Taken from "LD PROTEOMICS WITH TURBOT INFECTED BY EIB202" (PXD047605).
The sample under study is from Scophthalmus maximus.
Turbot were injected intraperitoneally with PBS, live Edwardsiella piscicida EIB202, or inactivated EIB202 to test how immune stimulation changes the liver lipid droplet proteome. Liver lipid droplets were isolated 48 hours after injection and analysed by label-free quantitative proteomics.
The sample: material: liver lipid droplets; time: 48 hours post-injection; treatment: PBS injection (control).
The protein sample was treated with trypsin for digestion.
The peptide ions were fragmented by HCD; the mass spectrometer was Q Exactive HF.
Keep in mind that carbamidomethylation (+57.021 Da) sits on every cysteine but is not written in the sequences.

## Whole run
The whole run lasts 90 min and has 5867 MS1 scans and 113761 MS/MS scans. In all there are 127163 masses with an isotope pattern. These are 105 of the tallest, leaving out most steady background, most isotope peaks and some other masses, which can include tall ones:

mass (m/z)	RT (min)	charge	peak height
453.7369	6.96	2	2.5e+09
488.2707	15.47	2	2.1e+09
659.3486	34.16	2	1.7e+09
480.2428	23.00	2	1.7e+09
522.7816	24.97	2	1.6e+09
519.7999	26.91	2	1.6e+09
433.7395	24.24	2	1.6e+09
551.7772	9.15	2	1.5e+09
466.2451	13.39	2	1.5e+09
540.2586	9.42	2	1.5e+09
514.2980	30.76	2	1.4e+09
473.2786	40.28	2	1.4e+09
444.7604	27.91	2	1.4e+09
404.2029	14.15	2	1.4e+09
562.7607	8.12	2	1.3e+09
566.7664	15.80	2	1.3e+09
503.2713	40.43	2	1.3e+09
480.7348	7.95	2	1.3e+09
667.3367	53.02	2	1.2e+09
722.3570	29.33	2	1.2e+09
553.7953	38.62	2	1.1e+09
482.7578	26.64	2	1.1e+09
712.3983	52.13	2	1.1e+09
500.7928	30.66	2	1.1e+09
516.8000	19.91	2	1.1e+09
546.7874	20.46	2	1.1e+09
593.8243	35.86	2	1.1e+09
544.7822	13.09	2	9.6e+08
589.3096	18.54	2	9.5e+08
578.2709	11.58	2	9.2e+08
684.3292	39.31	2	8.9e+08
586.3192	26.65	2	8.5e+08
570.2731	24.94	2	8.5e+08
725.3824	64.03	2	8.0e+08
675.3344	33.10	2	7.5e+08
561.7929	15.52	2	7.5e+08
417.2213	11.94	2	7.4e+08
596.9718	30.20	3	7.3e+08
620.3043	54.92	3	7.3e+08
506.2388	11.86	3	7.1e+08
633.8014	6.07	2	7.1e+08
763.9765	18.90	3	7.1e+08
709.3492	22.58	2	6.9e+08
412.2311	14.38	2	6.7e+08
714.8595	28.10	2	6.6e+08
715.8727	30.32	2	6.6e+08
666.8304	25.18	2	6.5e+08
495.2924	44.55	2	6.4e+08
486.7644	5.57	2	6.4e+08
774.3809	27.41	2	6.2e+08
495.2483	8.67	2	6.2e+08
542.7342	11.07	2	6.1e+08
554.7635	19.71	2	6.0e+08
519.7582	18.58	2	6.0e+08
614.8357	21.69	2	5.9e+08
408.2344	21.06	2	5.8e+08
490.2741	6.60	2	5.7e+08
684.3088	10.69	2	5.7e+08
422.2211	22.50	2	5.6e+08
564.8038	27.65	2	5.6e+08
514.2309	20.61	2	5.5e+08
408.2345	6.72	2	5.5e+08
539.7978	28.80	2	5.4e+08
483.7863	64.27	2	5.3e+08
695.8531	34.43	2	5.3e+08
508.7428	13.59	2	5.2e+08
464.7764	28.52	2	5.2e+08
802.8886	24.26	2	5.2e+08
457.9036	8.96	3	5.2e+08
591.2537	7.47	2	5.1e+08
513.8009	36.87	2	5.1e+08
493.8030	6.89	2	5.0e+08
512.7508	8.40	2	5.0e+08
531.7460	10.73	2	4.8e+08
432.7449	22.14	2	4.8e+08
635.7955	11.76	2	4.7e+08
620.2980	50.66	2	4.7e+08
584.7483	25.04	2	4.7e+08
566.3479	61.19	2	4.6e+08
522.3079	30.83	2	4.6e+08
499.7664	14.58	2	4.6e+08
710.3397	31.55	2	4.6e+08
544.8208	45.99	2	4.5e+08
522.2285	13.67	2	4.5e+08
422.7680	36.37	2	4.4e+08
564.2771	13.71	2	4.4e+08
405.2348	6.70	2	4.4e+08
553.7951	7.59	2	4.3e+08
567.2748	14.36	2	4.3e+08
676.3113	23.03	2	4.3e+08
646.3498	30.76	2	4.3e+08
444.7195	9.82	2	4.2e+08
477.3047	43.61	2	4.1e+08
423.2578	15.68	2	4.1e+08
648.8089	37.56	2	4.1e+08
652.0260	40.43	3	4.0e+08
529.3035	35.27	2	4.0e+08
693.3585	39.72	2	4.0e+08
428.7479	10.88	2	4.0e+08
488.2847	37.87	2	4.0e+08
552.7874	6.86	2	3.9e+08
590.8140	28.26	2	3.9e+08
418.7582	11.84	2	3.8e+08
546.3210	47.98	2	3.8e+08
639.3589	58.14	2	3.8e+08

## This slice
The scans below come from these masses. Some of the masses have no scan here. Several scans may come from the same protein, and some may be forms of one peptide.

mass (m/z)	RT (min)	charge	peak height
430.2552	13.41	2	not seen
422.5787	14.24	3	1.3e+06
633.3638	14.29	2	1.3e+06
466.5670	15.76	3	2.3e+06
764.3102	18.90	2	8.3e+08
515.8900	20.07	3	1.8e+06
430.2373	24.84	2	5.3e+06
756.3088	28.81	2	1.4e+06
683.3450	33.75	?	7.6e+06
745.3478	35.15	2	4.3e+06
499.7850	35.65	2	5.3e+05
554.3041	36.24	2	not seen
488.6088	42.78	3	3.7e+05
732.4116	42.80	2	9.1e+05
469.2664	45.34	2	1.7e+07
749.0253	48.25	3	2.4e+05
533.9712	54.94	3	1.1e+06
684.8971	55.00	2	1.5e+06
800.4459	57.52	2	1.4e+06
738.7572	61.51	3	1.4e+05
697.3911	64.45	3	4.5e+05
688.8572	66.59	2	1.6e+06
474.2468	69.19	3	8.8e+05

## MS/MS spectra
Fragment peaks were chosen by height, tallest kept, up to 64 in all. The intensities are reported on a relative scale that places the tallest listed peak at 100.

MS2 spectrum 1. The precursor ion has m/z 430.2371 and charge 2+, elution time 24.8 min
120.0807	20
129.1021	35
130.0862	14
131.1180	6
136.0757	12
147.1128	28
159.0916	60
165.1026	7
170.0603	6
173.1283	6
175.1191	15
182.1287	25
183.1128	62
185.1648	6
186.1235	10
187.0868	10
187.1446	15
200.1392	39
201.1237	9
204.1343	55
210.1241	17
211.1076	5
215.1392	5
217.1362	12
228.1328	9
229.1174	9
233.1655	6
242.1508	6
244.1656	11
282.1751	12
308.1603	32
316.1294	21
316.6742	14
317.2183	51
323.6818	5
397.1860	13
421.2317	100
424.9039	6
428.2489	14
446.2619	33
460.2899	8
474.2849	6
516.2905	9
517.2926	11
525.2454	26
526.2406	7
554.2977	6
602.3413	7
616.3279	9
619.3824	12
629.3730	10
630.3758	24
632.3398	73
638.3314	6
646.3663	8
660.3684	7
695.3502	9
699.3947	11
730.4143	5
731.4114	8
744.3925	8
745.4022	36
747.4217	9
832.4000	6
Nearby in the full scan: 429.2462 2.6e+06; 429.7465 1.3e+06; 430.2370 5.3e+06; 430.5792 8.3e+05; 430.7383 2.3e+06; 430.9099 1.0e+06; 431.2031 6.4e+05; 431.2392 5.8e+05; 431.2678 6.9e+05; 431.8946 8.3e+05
Peak labels:
147.1128	y1
204.1343	y2
317.2183	y3
446.2619	y4
632.3398	y5
316.6742	y5^2+
731.4114	y6
228.1328	b2
129.1021	y1-H2O
130.0862	y1-NH3
186.1235	y2-H2O
428.2489	y4-H2O
308.1603	y5-NH3^2+
210.1241	b2-H2O
211.1076	b2-NH3
397.1860	b3-NH3
525.2454	b4-H2O
638.3314	b5-H2O
695.3502	b6-H2O
200.1392	a2
421.2317	precursor-H2O^2+
316.1294	internal WE
159.0916	W immonium
Leading candidate: QVWELGK
How sure: firm, 99%
Close rivals: none found

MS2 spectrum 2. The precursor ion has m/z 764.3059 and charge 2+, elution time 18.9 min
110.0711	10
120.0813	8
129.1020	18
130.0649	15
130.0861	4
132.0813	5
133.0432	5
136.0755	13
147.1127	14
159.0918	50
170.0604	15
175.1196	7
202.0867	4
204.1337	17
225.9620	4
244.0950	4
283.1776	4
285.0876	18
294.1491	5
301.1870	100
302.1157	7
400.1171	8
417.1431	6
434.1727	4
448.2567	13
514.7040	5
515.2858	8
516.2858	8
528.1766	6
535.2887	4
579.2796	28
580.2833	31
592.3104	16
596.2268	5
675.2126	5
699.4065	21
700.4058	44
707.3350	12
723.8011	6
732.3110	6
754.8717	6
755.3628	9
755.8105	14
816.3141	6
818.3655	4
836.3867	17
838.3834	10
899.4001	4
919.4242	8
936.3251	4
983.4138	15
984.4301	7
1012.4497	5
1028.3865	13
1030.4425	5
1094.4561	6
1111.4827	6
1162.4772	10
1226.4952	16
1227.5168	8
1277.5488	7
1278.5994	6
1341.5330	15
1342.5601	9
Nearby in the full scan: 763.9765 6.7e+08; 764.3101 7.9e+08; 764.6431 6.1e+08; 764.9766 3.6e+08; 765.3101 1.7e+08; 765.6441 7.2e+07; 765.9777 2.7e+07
Peak labels:
147.1127	y1
204.1337	y2
301.1870	y3
448.2567	y4
535.2887	y5
592.3104	y6
707.3350	y7
836.3867	y8
983.4138	y9
1111.4827	y10
1226.4952	y11
1341.5330	y12
302.1157	b2
417.1431	b3
129.1020	y1-H2O
130.0861	y1-NH3
283.1776	y3-H2O
818.3655	y8-H2O
919.4242	y9-CH4SO
1094.4561	y10-NH3
528.1766	b4-NH3
675.2126	b5-NH3
732.3110	precursor-CH4SO^2+
244.0950	internal DQ
120.0813	F immonium
159.0918	W immonium
Leading candidate: WDDQM[+15.9949]EDGSFPGK
How sure: firm, 99%
Close rivals: none found

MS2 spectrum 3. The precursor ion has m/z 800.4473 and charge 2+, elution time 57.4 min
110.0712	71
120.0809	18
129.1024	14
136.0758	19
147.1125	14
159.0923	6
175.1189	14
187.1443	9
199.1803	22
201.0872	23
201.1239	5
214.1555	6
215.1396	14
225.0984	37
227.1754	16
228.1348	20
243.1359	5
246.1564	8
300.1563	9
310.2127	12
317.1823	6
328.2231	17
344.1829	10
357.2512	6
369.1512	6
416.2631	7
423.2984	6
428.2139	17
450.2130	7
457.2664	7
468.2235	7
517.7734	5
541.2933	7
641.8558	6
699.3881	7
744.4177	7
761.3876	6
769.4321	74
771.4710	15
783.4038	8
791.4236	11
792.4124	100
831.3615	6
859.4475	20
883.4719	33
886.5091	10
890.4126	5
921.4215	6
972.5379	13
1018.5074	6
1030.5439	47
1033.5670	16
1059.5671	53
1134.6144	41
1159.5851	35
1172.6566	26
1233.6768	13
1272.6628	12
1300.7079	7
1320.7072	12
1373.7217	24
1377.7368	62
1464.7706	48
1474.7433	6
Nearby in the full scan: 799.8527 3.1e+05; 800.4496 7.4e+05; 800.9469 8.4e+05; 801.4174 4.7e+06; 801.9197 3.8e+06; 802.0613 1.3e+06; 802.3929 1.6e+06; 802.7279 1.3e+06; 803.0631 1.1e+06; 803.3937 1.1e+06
Peak labels:
175.1189	y1
246.1564	y2
416.2631	y4
769.4321	y8
883.4719	y9
1030.5439	y10
1159.5851	y11
1272.6628	y12
1373.7217	y13
227.1754	b2
328.2231	b3
310.2127	b3-H2O
423.2984	b4-H2O
199.1803	a2
344.1829	internal TLE
457.2664	internal ITLE
120.0809	F immonium
Leading candidate: IITLEFNPANAAVAR
How sure: firm, 99%
Close rivals: none found
Further peaks fit a co-eluting peptide: HSGSVTFDEILGIAR/2 at m/z 801.42, with b2 225.0984, b4 369.1512, b5 468.2235, y7 771.4710, b8 831.3615, y9 1033.5670, y10 1134.6144, y11 1233.6768, y12 1320.7072, y13 1377.7368, y14 1464.7706

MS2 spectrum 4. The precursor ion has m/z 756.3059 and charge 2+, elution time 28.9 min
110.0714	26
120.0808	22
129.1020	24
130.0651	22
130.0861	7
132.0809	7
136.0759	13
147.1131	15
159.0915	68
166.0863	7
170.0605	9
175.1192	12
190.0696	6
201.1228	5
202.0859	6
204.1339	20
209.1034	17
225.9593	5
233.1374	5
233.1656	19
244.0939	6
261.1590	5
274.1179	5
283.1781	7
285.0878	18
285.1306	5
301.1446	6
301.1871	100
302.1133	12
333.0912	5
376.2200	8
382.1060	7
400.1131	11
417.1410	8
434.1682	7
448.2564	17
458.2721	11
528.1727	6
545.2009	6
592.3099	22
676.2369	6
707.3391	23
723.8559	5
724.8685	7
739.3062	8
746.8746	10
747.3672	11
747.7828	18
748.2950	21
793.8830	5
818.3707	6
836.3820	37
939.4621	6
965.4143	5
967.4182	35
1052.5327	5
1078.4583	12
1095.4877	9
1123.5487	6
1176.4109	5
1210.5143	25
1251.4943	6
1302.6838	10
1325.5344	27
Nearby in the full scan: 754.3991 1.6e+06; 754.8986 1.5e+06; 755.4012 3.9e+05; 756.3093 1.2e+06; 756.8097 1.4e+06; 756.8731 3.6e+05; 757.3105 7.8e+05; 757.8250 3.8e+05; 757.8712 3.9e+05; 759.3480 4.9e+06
Compared with scan 2, the neutral mass is about 16.00 Da lighter. Recurring here: that scan's b3, y1, y2, y3, y4, y6, y7 and y8. Moved by the same mass: that scan's y9 to 967.4182, y10 to 1095.4877, y11 to 1210.5143, y12 to 1325.5344.
Peak labels:
147.1131	y1
204.1339	y2
301.1871	y3
448.2564	y4
592.3099	y6
707.3391	y7
836.3820	y8
967.4182	y9
1095.4877	y10
1210.5143	y11
1325.5344	y12
302.1133	b2
417.1410	b3
545.2009	b4
676.2369	b5
129.1020	y1-H2O
130.0861	y1-NH3
283.1781	y3-H2O
818.3707	y8-H2O
1078.4583	y10-NH3
528.1727	b4-NH3
274.1179	a2
244.0939	internal DQ
120.0808	F immonium
159.0915	W immonium
Leading candidate: WDDQMEDGSFPGK
How sure: firm, 99%
Close rivals: none found

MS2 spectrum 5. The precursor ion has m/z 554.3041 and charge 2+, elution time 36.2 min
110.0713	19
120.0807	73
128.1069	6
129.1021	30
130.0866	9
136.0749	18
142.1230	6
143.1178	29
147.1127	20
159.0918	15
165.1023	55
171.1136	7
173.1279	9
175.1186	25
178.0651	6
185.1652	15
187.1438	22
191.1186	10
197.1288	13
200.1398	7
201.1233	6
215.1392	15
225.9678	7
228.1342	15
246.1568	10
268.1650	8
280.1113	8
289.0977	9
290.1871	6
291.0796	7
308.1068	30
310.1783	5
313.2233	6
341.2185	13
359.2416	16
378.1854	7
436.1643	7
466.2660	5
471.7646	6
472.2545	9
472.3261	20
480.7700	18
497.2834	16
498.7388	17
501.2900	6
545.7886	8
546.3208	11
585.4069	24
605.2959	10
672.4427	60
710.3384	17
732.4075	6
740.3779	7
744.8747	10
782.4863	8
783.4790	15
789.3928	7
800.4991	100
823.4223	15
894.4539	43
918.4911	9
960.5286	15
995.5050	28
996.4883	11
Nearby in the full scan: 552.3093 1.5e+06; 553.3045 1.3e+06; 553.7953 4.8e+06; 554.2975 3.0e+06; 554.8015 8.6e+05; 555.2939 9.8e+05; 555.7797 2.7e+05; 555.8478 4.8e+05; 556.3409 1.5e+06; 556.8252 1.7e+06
Peak labels:
175.1186	y1
246.1568	y2
359.2416	y3
472.3261	y4
585.4069	y5
672.4427	y6
800.4991	y7
960.5286	y8
480.7700	y8^2+
308.1068	b2
436.1643	b3
782.4863	y7-H2O
783.4790	y7-NH3
471.7646	y8-H2O^2+
472.2545	y8-NH3^2+
280.1113	a2
545.7886	precursor-NH3^2+
173.1279	internal SL-CO
201.1233	internal SL
289.0977	internal CQ
120.0807	F immonium
Leading candidate: FCQSLILAR
How sure: firm, 99%
Close rivals: none found
Further peaks fit a co-eluting peptide: ITALDEFATK/2 at m/z 554.80, with y1 147.1127, b2 215.1392, y4 466.2660, y6 710.3384, y7 823.4223, y8 894.4539, y9 995.5050

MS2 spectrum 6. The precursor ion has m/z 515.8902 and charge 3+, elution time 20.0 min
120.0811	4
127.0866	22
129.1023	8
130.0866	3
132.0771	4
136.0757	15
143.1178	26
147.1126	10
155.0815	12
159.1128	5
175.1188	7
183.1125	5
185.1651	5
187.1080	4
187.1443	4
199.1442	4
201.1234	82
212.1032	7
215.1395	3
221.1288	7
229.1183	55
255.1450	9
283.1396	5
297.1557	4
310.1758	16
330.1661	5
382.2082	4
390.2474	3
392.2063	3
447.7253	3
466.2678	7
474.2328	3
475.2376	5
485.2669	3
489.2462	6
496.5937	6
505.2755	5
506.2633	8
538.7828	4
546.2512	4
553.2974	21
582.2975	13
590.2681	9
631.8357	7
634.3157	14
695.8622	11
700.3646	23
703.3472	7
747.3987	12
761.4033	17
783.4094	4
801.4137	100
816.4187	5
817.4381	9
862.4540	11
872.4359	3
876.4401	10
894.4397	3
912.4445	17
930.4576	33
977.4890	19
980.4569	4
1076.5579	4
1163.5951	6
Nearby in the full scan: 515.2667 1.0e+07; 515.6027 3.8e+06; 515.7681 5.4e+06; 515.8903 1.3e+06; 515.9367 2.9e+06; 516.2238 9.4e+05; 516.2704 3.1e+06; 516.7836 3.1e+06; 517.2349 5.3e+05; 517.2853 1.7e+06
Peak labels:
175.1188	y1
475.2376	y3
590.2681	y4
703.3472	y5
980.4569	y7
546.2512	y8-NH3^2+
136.0757	Y immonium
Leading candidate: NCYQNYLDYHR
How sure: fair, 70%
Close rivals: other [speculative, 30%]

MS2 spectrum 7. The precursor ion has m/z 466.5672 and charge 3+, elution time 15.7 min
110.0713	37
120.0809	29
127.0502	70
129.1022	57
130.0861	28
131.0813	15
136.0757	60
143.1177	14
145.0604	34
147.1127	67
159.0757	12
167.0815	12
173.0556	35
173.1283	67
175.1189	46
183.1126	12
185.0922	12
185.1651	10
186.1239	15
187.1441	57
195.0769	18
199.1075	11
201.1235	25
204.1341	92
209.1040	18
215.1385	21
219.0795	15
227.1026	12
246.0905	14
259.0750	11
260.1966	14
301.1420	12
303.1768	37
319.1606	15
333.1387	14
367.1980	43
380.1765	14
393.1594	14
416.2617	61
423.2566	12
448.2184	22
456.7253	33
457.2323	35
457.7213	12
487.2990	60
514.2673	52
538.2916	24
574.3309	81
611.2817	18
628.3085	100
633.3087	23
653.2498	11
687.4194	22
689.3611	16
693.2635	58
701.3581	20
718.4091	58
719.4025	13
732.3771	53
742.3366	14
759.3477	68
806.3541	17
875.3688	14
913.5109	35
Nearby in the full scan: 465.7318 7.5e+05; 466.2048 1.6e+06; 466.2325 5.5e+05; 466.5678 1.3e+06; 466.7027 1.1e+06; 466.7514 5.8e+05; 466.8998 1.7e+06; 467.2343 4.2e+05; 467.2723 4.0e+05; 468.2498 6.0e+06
Peak labels:
175.1189	y1
303.1768	y2
416.2617	y3
487.2990	y4
574.3309	y5
687.4194	y6
913.5109	y8
259.0750	b2-H2O
693.2635	b6-H2O
806.3541	b7-H2O
110.0713	H immonium
Leading candidate: EM[+15.9949]AHPELSALQR
How sure: firm, 99%
Close rivals: none found
Further peaks fit a co-eluting peptide: GDMNFYGK/2 at m/z 466.20, with y1 147.1127, b2 173.0556, y2 204.1341, y3 367.1980, y4 514.2673, y5 628.3085, y6 759.3477

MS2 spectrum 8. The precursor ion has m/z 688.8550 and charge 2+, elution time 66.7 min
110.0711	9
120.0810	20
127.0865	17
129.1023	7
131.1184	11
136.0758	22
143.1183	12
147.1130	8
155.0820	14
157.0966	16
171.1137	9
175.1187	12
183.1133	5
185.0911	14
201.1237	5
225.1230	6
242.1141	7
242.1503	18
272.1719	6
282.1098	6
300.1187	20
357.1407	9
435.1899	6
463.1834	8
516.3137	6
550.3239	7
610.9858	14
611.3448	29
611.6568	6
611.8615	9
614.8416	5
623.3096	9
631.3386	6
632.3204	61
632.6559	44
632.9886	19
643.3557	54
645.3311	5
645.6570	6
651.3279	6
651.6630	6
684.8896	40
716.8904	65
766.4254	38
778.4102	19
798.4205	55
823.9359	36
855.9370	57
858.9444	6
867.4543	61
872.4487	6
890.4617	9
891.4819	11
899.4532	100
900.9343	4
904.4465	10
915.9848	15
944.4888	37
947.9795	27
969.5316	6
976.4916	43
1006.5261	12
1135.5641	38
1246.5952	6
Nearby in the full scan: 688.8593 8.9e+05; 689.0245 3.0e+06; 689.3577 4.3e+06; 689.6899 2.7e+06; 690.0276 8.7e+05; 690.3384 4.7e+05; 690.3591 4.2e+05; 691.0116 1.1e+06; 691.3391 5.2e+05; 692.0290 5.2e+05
Peak labels:
175.1187	y1
516.3137	y4
631.3386	y5
778.4102	y6
891.4819	y7
1006.5261	y8
1135.5641	y9
632.3204	y10^2+
242.1503	b2
1246.5952	y10-NH3
623.3096	y10-H2O^2+
225.1230	b2-NH3
120.0810	F immonium
Leading candidate: IQEDIFDIIDR
How sure: firm, 99%
Close rivals: none found

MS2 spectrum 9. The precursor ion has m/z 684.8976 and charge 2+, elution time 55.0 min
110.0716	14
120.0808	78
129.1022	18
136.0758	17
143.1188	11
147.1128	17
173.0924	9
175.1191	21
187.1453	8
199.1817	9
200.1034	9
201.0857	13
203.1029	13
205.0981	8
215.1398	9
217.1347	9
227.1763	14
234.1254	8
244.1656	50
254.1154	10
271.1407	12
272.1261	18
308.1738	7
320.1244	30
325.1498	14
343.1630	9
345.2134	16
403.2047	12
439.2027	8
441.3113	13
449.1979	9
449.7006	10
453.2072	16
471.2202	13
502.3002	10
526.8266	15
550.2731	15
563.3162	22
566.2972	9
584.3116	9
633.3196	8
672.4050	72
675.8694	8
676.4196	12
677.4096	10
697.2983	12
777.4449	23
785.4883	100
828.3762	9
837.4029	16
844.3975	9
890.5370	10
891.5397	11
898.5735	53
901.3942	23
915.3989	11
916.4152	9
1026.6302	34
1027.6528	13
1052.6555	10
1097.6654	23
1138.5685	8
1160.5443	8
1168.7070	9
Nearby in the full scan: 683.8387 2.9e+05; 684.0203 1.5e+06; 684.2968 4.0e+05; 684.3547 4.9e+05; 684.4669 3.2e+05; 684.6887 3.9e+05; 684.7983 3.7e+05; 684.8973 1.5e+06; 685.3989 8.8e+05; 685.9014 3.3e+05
Peak labels:
175.1191	y1
502.3002	y4
672.4050	y6
785.4883	y7
898.5735	y8
1026.6302	y9
1097.6654	y10
1168.7070	y11
201.0857	b2
272.1261	b3
343.1630	b4
471.2202	b5
584.3116	b6
254.1154	b3-H2O
325.1498	b4-H2O
453.2072	b5-H2O
566.2972	b6-H2O
173.0924	a2
271.1407	internal AAQ
Leading candidate: EAAAQILGIEVVR
How sure: firm, 99%
Close rivals: none found

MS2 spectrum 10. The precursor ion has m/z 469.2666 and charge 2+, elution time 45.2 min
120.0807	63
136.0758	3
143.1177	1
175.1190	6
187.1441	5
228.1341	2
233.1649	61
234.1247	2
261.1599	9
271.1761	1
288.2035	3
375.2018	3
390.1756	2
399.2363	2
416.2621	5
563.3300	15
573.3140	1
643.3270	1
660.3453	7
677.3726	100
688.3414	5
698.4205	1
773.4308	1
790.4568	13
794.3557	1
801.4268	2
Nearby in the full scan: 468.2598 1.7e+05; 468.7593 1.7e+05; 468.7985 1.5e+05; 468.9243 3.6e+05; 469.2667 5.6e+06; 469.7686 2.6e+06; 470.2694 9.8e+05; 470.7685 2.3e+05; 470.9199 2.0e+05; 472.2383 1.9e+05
Peak labels:
175.1190	y1
288.2035	y2
416.2621	y3
563.3300	y4
677.3726	y5
790.4568	y6
261.1599	b2
375.2018	b3
271.1761	y2-NH3
399.2363	y3-NH3
660.3453	y5-NH3
773.4308	y6-NH3
233.1649	a2
228.1341	internal IN
390.1756	internal NFQ
120.0807	F immonium
Leading candidate: FINFQLR
How sure: good, 95%
Close rivals: none found

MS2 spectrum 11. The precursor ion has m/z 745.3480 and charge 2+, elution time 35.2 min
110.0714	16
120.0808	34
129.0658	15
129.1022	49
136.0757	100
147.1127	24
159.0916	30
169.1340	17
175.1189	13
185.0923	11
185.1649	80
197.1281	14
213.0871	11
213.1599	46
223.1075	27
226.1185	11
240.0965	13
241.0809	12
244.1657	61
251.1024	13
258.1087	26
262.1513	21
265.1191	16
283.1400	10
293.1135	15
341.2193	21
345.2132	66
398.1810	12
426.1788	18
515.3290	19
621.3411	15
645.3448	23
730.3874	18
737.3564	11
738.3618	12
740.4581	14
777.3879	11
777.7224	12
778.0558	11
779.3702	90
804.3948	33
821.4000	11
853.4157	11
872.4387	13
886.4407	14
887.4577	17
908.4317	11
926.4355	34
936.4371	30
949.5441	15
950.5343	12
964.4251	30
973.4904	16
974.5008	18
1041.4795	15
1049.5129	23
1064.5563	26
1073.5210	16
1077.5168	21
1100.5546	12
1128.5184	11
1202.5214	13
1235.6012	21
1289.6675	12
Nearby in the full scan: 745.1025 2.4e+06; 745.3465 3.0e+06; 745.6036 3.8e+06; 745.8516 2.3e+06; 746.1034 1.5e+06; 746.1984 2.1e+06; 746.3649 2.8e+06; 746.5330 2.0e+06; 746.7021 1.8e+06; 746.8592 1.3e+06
Peak labels: nothing assigned
Leading candidate: no confident match

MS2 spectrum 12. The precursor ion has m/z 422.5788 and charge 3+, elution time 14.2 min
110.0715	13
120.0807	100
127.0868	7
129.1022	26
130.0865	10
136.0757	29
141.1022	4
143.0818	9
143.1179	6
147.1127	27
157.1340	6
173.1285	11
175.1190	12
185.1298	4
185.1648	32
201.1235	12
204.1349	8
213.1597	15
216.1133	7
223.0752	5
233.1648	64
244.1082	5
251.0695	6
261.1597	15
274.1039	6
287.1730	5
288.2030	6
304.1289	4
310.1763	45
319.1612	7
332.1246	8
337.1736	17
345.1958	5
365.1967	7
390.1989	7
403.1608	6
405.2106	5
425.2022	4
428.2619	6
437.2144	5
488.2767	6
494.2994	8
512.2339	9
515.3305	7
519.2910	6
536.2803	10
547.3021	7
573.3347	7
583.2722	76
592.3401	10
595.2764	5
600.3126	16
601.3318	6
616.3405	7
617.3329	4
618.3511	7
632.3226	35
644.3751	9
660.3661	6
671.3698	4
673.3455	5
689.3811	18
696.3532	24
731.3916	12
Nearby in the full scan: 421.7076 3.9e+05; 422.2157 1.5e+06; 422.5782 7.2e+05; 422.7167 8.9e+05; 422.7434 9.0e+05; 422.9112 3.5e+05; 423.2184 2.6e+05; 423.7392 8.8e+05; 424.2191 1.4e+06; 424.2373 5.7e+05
Peak labels:
147.1127	y1
689.3811	y7
345.1958	y7^2+
213.1597	b2
129.1022	y1-H2O
130.0865	y1-NH3
671.3698	y7-H2O
310.1763	b3-NH3
185.1648	a2
110.0715	H immonium
Leading candidate: VLNHLPGTTVSK
How sure: good, 90%
Close rivals: none found

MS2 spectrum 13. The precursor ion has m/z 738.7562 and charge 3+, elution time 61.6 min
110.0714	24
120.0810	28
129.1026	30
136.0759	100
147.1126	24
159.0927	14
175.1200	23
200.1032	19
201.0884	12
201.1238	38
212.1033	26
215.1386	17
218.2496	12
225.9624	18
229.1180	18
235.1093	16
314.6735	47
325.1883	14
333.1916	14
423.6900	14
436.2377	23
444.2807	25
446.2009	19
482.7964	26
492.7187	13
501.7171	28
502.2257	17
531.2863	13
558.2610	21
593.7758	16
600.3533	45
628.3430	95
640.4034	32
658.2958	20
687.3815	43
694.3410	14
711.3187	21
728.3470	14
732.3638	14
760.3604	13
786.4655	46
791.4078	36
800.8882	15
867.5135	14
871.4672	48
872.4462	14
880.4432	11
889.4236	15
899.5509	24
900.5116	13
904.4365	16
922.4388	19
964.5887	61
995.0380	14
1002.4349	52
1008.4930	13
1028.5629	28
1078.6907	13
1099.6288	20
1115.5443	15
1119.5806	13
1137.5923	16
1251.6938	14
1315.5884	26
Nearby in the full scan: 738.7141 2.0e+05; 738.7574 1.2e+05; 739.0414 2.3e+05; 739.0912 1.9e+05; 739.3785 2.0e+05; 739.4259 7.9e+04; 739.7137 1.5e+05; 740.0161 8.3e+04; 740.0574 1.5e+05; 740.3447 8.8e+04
Peak labels:
147.1126	y1
444.2807	y4
640.4034	y6
867.5135	y8
964.5887	y9
482.7964	y9^2+
995.0380	y18^2+
1137.5923	b10
129.1026	y1-H2O
1119.5806	b10-H2O
325.1883	internal LPN
136.0759	Y immonium
Leading candidate: KPLLYSYQGSLPNLPVPTVK
How sure: good, 85%
Close rivals: other [speculative, 15%]

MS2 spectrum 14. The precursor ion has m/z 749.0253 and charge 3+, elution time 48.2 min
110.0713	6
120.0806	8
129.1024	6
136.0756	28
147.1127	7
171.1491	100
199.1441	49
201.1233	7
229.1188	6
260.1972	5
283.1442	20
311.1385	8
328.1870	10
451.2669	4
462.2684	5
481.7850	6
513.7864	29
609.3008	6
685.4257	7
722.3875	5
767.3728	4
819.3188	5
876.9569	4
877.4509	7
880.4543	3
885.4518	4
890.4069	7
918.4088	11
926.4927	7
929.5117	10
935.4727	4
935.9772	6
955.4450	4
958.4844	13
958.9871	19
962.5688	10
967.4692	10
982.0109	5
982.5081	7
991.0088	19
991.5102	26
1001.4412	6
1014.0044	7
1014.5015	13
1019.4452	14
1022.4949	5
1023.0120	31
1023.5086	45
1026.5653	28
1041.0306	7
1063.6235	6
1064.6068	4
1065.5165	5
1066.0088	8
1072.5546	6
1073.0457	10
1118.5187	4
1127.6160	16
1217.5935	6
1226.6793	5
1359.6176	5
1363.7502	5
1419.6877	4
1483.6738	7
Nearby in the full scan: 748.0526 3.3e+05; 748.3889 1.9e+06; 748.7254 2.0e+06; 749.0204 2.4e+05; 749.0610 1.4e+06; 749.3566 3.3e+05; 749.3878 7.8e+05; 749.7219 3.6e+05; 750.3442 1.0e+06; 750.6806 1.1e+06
Peak labels:
462.2684	y4
609.3008	y5
722.3875	y6
885.4518	y7
1014.5015	y8
1483.6738	y12
967.4692	y16^2+
311.1385	b2
1359.6176	b11
935.4727	y16-CH4SO^2+
283.1442	a2
110.0713	H immonium
120.0806	F immonium
136.0756	Y immonium
935.9772	y16-CH4SO^2+ M+1
Leading candidate: YFVTLHPENEEYLM[+15.9949]ISSR as its M+1 isotope
How sure: good, 90%
Close rivals: none found

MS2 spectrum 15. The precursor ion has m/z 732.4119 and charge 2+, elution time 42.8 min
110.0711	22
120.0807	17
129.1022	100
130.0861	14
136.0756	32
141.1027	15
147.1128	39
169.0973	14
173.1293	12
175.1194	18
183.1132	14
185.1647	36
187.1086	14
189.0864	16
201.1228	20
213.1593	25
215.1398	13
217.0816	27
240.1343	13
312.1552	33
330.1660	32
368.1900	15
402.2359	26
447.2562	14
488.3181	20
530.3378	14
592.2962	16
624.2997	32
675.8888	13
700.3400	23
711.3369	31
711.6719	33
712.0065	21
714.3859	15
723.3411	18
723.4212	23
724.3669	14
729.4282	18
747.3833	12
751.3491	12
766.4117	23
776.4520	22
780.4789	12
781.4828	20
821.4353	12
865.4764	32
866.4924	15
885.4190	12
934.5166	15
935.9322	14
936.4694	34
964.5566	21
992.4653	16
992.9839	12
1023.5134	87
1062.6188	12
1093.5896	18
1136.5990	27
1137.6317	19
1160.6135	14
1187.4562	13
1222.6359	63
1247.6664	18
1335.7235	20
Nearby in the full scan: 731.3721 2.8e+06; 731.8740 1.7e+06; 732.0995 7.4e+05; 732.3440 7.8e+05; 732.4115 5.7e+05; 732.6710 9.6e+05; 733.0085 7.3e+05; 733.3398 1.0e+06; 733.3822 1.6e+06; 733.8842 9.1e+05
Peak labels:
175.1194	y1
488.3181	y4
766.4117	y6
865.4764	y7
964.5566	y8
1093.5896	y9
1222.6359	y10
1335.7235	y11
136.0756	Y immonium
Leading candidate: KIEEVVYDLSIR
How sure: firm, 99%
Close rivals: none found

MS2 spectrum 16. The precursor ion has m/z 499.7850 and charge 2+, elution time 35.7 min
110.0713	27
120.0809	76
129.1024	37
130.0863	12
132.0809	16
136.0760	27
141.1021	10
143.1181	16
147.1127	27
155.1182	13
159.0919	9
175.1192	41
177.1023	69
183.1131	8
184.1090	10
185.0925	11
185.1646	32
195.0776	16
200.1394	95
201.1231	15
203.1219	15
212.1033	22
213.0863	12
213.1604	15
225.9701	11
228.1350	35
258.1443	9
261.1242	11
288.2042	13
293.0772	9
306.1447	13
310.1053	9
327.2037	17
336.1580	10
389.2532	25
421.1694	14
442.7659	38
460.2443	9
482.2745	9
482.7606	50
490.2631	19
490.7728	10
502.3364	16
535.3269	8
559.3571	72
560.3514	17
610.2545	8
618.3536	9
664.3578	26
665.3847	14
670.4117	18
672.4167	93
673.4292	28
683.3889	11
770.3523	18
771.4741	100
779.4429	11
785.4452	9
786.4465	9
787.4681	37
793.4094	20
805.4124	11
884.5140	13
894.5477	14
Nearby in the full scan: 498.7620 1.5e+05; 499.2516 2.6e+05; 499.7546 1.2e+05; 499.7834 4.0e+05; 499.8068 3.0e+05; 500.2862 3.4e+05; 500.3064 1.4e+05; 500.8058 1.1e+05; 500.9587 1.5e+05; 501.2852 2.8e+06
Peak labels:
175.1192	y1
288.2042	y2
389.2532	y3
502.3364	y4
559.3571	y5
787.4681	y7
884.5140	y8
442.7659	y8^2+
212.1033	b2
195.0776	b2-NH3
310.1053	b3-NH3
184.1090	a2
Leading candidate: NPDLGLTLR
How sure: firm, 99%
Close rivals: none found

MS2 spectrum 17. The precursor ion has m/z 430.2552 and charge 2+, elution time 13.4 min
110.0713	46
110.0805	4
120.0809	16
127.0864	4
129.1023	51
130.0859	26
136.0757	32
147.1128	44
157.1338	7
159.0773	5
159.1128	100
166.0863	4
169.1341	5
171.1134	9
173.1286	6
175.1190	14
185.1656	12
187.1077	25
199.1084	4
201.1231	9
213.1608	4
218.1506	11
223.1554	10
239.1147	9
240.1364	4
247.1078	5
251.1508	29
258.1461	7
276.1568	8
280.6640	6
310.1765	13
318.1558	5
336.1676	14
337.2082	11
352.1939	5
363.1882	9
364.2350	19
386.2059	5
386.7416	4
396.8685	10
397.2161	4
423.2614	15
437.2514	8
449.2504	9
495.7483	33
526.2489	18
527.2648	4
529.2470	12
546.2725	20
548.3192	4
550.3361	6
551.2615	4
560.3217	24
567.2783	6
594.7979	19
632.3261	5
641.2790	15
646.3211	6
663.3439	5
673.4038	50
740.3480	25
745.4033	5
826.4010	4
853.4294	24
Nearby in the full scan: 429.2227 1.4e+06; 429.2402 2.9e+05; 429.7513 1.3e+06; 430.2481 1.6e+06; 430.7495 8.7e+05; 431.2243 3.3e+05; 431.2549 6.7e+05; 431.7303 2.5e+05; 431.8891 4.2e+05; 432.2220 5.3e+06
Peak labels:
147.1128	y1
310.1765	y2
423.2614	y3
560.3217	y4
280.6640	y4^2+
673.4038	y5
337.2082	y5^2+
386.7416	y6^2+
187.1077	b2
437.2514	b4
550.3361	b5
129.1023	y1-H2O
130.0859	y1-NH3
159.1128	a2
185.1656	internal VI-CO
213.1608	internal VI
223.1554	internal IH-CO
251.1508	internal IH
364.2350	internal IHL
110.0713	H immonium
136.0757	Y immonium
Leading candidate: SVIHLYK
How sure: good, 95%
Close rivals: none found
Further peaks fit a co-eluting peptide: VPTHIVDYSEK/3 at m/z 429.89, with y2 276.1568, y3 363.1882, y4 526.2489, b5 548.3192, y5 641.2790, y6 740.3480, y7 853.4294

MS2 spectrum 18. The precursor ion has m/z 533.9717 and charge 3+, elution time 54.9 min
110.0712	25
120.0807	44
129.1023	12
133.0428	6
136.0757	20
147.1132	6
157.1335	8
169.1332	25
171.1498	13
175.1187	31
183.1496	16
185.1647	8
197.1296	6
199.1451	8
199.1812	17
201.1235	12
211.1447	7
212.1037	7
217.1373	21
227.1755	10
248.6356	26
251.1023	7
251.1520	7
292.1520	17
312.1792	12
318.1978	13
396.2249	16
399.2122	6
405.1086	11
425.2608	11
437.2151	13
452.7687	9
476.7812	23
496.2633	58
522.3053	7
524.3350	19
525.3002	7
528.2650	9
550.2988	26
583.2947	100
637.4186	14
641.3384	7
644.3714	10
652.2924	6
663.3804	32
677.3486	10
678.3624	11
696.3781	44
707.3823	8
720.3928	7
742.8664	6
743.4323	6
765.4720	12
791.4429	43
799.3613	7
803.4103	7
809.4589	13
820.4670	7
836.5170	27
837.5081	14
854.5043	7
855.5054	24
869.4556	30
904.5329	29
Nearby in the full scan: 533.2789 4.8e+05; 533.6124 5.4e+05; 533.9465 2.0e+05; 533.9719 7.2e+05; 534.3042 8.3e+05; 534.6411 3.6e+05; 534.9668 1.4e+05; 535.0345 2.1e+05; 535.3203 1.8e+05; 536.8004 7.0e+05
Peak labels:
175.1187	y1
312.1792	y2
399.2122	y3
496.2633	y4
248.6356	y4^2+
583.2947	y5
292.1520	y5^2+
696.3781	y6
809.4589	y7
437.2151	b4
550.2988	b5
663.3804	b6
791.4429	b7
396.2249	b7^2+
904.5329	b8
452.7687	b8^2+
678.3624	y6-H2O
157.1335	a2
522.3053	a5
199.1812	internal LI-CO
201.1235	internal LS
227.1755	internal LI
251.1520	internal LH
110.0712	H immonium
Leading candidate: ALHDLIQLLSPSHR
How sure: firm, 99%
Close rivals: none found

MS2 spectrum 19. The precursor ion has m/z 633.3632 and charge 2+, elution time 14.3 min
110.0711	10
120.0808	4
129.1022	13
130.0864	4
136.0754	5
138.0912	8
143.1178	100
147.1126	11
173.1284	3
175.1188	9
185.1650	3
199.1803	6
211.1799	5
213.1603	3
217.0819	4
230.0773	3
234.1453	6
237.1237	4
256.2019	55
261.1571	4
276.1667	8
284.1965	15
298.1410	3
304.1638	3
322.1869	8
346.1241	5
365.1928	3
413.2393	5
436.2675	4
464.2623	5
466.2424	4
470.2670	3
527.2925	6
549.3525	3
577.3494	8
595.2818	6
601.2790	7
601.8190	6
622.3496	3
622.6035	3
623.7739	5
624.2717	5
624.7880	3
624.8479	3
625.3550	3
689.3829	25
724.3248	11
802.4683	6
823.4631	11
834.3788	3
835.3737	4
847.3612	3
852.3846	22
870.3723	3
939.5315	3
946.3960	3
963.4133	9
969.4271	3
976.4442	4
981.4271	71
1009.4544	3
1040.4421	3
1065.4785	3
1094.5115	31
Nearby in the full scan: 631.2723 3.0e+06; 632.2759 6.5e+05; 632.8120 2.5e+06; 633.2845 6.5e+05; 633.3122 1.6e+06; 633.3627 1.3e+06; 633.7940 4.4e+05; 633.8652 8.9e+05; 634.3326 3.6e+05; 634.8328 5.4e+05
Same neutral mass as scan 12, at another charge and at about the same time. Recurring here: that scan's b2, y1 and y7.
Peak labels:
147.1126	y1
234.1453	y2
689.3829	y7
802.4683	y8
939.5315	y9
470.2670	y9^2+
527.2925	y10^2+
213.1603	b2
464.2623	b4
577.3494	b5
129.1022	y1-H2O
130.0864	y1-NH3
185.1650	a2
436.2675	a4
549.3525	a5
624.8479	precursor-NH3^2+
110.0711	H immonium
625.3550	precursor-NH3^2+ M+1
Leading candidate: VLNHLPGTTVSK
How sure: firm, 99%
Close rivals: none found

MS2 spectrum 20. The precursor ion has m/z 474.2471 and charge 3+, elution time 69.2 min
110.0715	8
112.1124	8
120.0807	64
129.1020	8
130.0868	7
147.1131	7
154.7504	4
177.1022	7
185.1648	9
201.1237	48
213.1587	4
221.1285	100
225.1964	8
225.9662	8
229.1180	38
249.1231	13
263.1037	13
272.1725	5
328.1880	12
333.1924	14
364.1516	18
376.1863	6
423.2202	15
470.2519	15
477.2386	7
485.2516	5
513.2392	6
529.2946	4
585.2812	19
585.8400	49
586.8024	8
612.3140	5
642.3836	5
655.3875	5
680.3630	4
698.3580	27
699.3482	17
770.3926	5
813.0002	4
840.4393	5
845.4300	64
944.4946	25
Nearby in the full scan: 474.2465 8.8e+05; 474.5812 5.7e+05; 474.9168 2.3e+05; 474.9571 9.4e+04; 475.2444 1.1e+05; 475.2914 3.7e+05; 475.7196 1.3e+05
Peak labels:
147.1131	y1
333.1924	y2
470.2519	y3
585.2812	y4
698.3580	y5
845.4300	y6
423.2202	y6^2+
944.4946	y7
529.2946	y8^2+
586.8024	y9^2+
249.1231	b2
364.1516	b3
477.2386	b4
129.1020	y1-H2O
130.0868	y1-NH3
680.3630	y5-H2O
221.1285	a2
185.1648	internal LV-CO
201.1237	internal DL-CO
213.1587	internal LV
229.1180	internal DL
263.1037	internal FD
328.1880	internal DLV
376.1863	internal FDL
110.0715	H immonium
120.0807	F immonium
Leading candidate: TFDLVFLDHWK
How sure: firm, 99%
Close rivals: none found

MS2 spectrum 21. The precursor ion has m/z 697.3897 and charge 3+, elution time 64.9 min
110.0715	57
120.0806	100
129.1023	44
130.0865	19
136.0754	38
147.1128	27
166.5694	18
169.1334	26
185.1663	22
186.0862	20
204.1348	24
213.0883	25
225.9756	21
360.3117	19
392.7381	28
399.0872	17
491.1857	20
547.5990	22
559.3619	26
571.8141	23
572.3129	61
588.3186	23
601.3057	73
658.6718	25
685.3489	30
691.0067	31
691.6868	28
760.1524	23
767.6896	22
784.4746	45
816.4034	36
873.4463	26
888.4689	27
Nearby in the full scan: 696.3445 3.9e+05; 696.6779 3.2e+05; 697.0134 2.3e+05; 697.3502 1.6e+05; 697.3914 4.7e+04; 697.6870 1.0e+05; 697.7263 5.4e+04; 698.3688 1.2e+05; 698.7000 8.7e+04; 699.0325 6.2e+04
Peak labels: nothing assigned
Leading candidate: unidentified

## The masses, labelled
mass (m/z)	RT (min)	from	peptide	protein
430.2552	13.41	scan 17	SVIHLYK	hykk.2
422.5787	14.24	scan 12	VLNHLPGTTVSK	hykk.2
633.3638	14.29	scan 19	VLNHLPGTTVSK	hykk.2
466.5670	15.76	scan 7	EM[+15.9949]AHPELSALQR	hykk.2
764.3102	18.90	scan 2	WDDQM[+15.9949]EDGSFPGK	Cytochrome c oxidase subunit (A0A2U9AXP3)
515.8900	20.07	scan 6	NCYQNYLDYHR (uncertain)	Cytochrome c oxidase subunit (A0A2U9AXP3), if the peptide is right
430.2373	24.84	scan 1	QVWELGK	hykk.2
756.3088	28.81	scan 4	WDDQMEDGSFPGK	Cytochrome c oxidase subunit (A0A2U9AXP3)
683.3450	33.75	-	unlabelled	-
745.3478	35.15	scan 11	unlabelled	-
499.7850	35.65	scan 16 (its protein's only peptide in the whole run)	NPDLGLTLR	Spermatogenesis-associated protein 13 (A0A6A4SAI8) (rests on one peptide)
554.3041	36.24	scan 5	FCQSLILAR	hykk.2
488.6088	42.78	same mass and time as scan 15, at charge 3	KIEEVVYDLSIR	Translin (A0A2U9CBB9)
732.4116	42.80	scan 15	KIEEVVYDLSIR	Translin (A0A2U9CBB9)
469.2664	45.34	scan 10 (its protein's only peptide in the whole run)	FINFQLR	TRAM1 (rests on one peptide)
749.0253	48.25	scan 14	YFVTLHPENEEYLM[+15.9949]ISSR as its M+1 isotope	hykk.2
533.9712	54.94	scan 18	ALHDLIQLLSPSHR	Protein kinase domain-containing protein (A0A6A4RXY7)
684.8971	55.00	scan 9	EAAAQILGIEVVR	Translin (A0A2U9CBB9)
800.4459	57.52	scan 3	IITLEFNPANAAVAR	catechol O-methyltransferase (A0A6A4ST12)
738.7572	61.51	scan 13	KPLLYSYQGSLPNLPVPTVK	Protein kinase domain-containing protein (A0A6A4RXY7)
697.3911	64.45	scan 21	unlabelled	-
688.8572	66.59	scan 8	IQEDIFDIIDR	TUBG1
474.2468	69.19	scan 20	TFDLVFLDHWK	catechol O-methyltransferase (A0A6A4ST12)

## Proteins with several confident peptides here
- Scans 1, 5, 7, 12, 14, 17 and 19: 6 peptides of Hydroxylysine kinase (hykk.2, A0A8D3E6X4). These scans cover residues 207-218, 242-253, 284-290, 391-417 and 425-431 of its 449 residues.
- Scans 3 and 20: 2 peptides of catechol O-methyltransferase (F2P81_013066, A0A6A4ST12). These scans cover residues 140-154 and 188-198 of its 1153 residues.
- Scans 9 and 15: 2 peptides of Translin (SMAX5B_001121, A0A2U9CBB9). These scans cover residues 199-211 and 286-297 of its 309 residues.
- Scans 13 and 18: 2 peptides of Protein kinase domain-containing protein (F2P81_022248, A0A6A4RXY7). These scans cover residues 958-977 and 1547-1560 of its 1576 residues.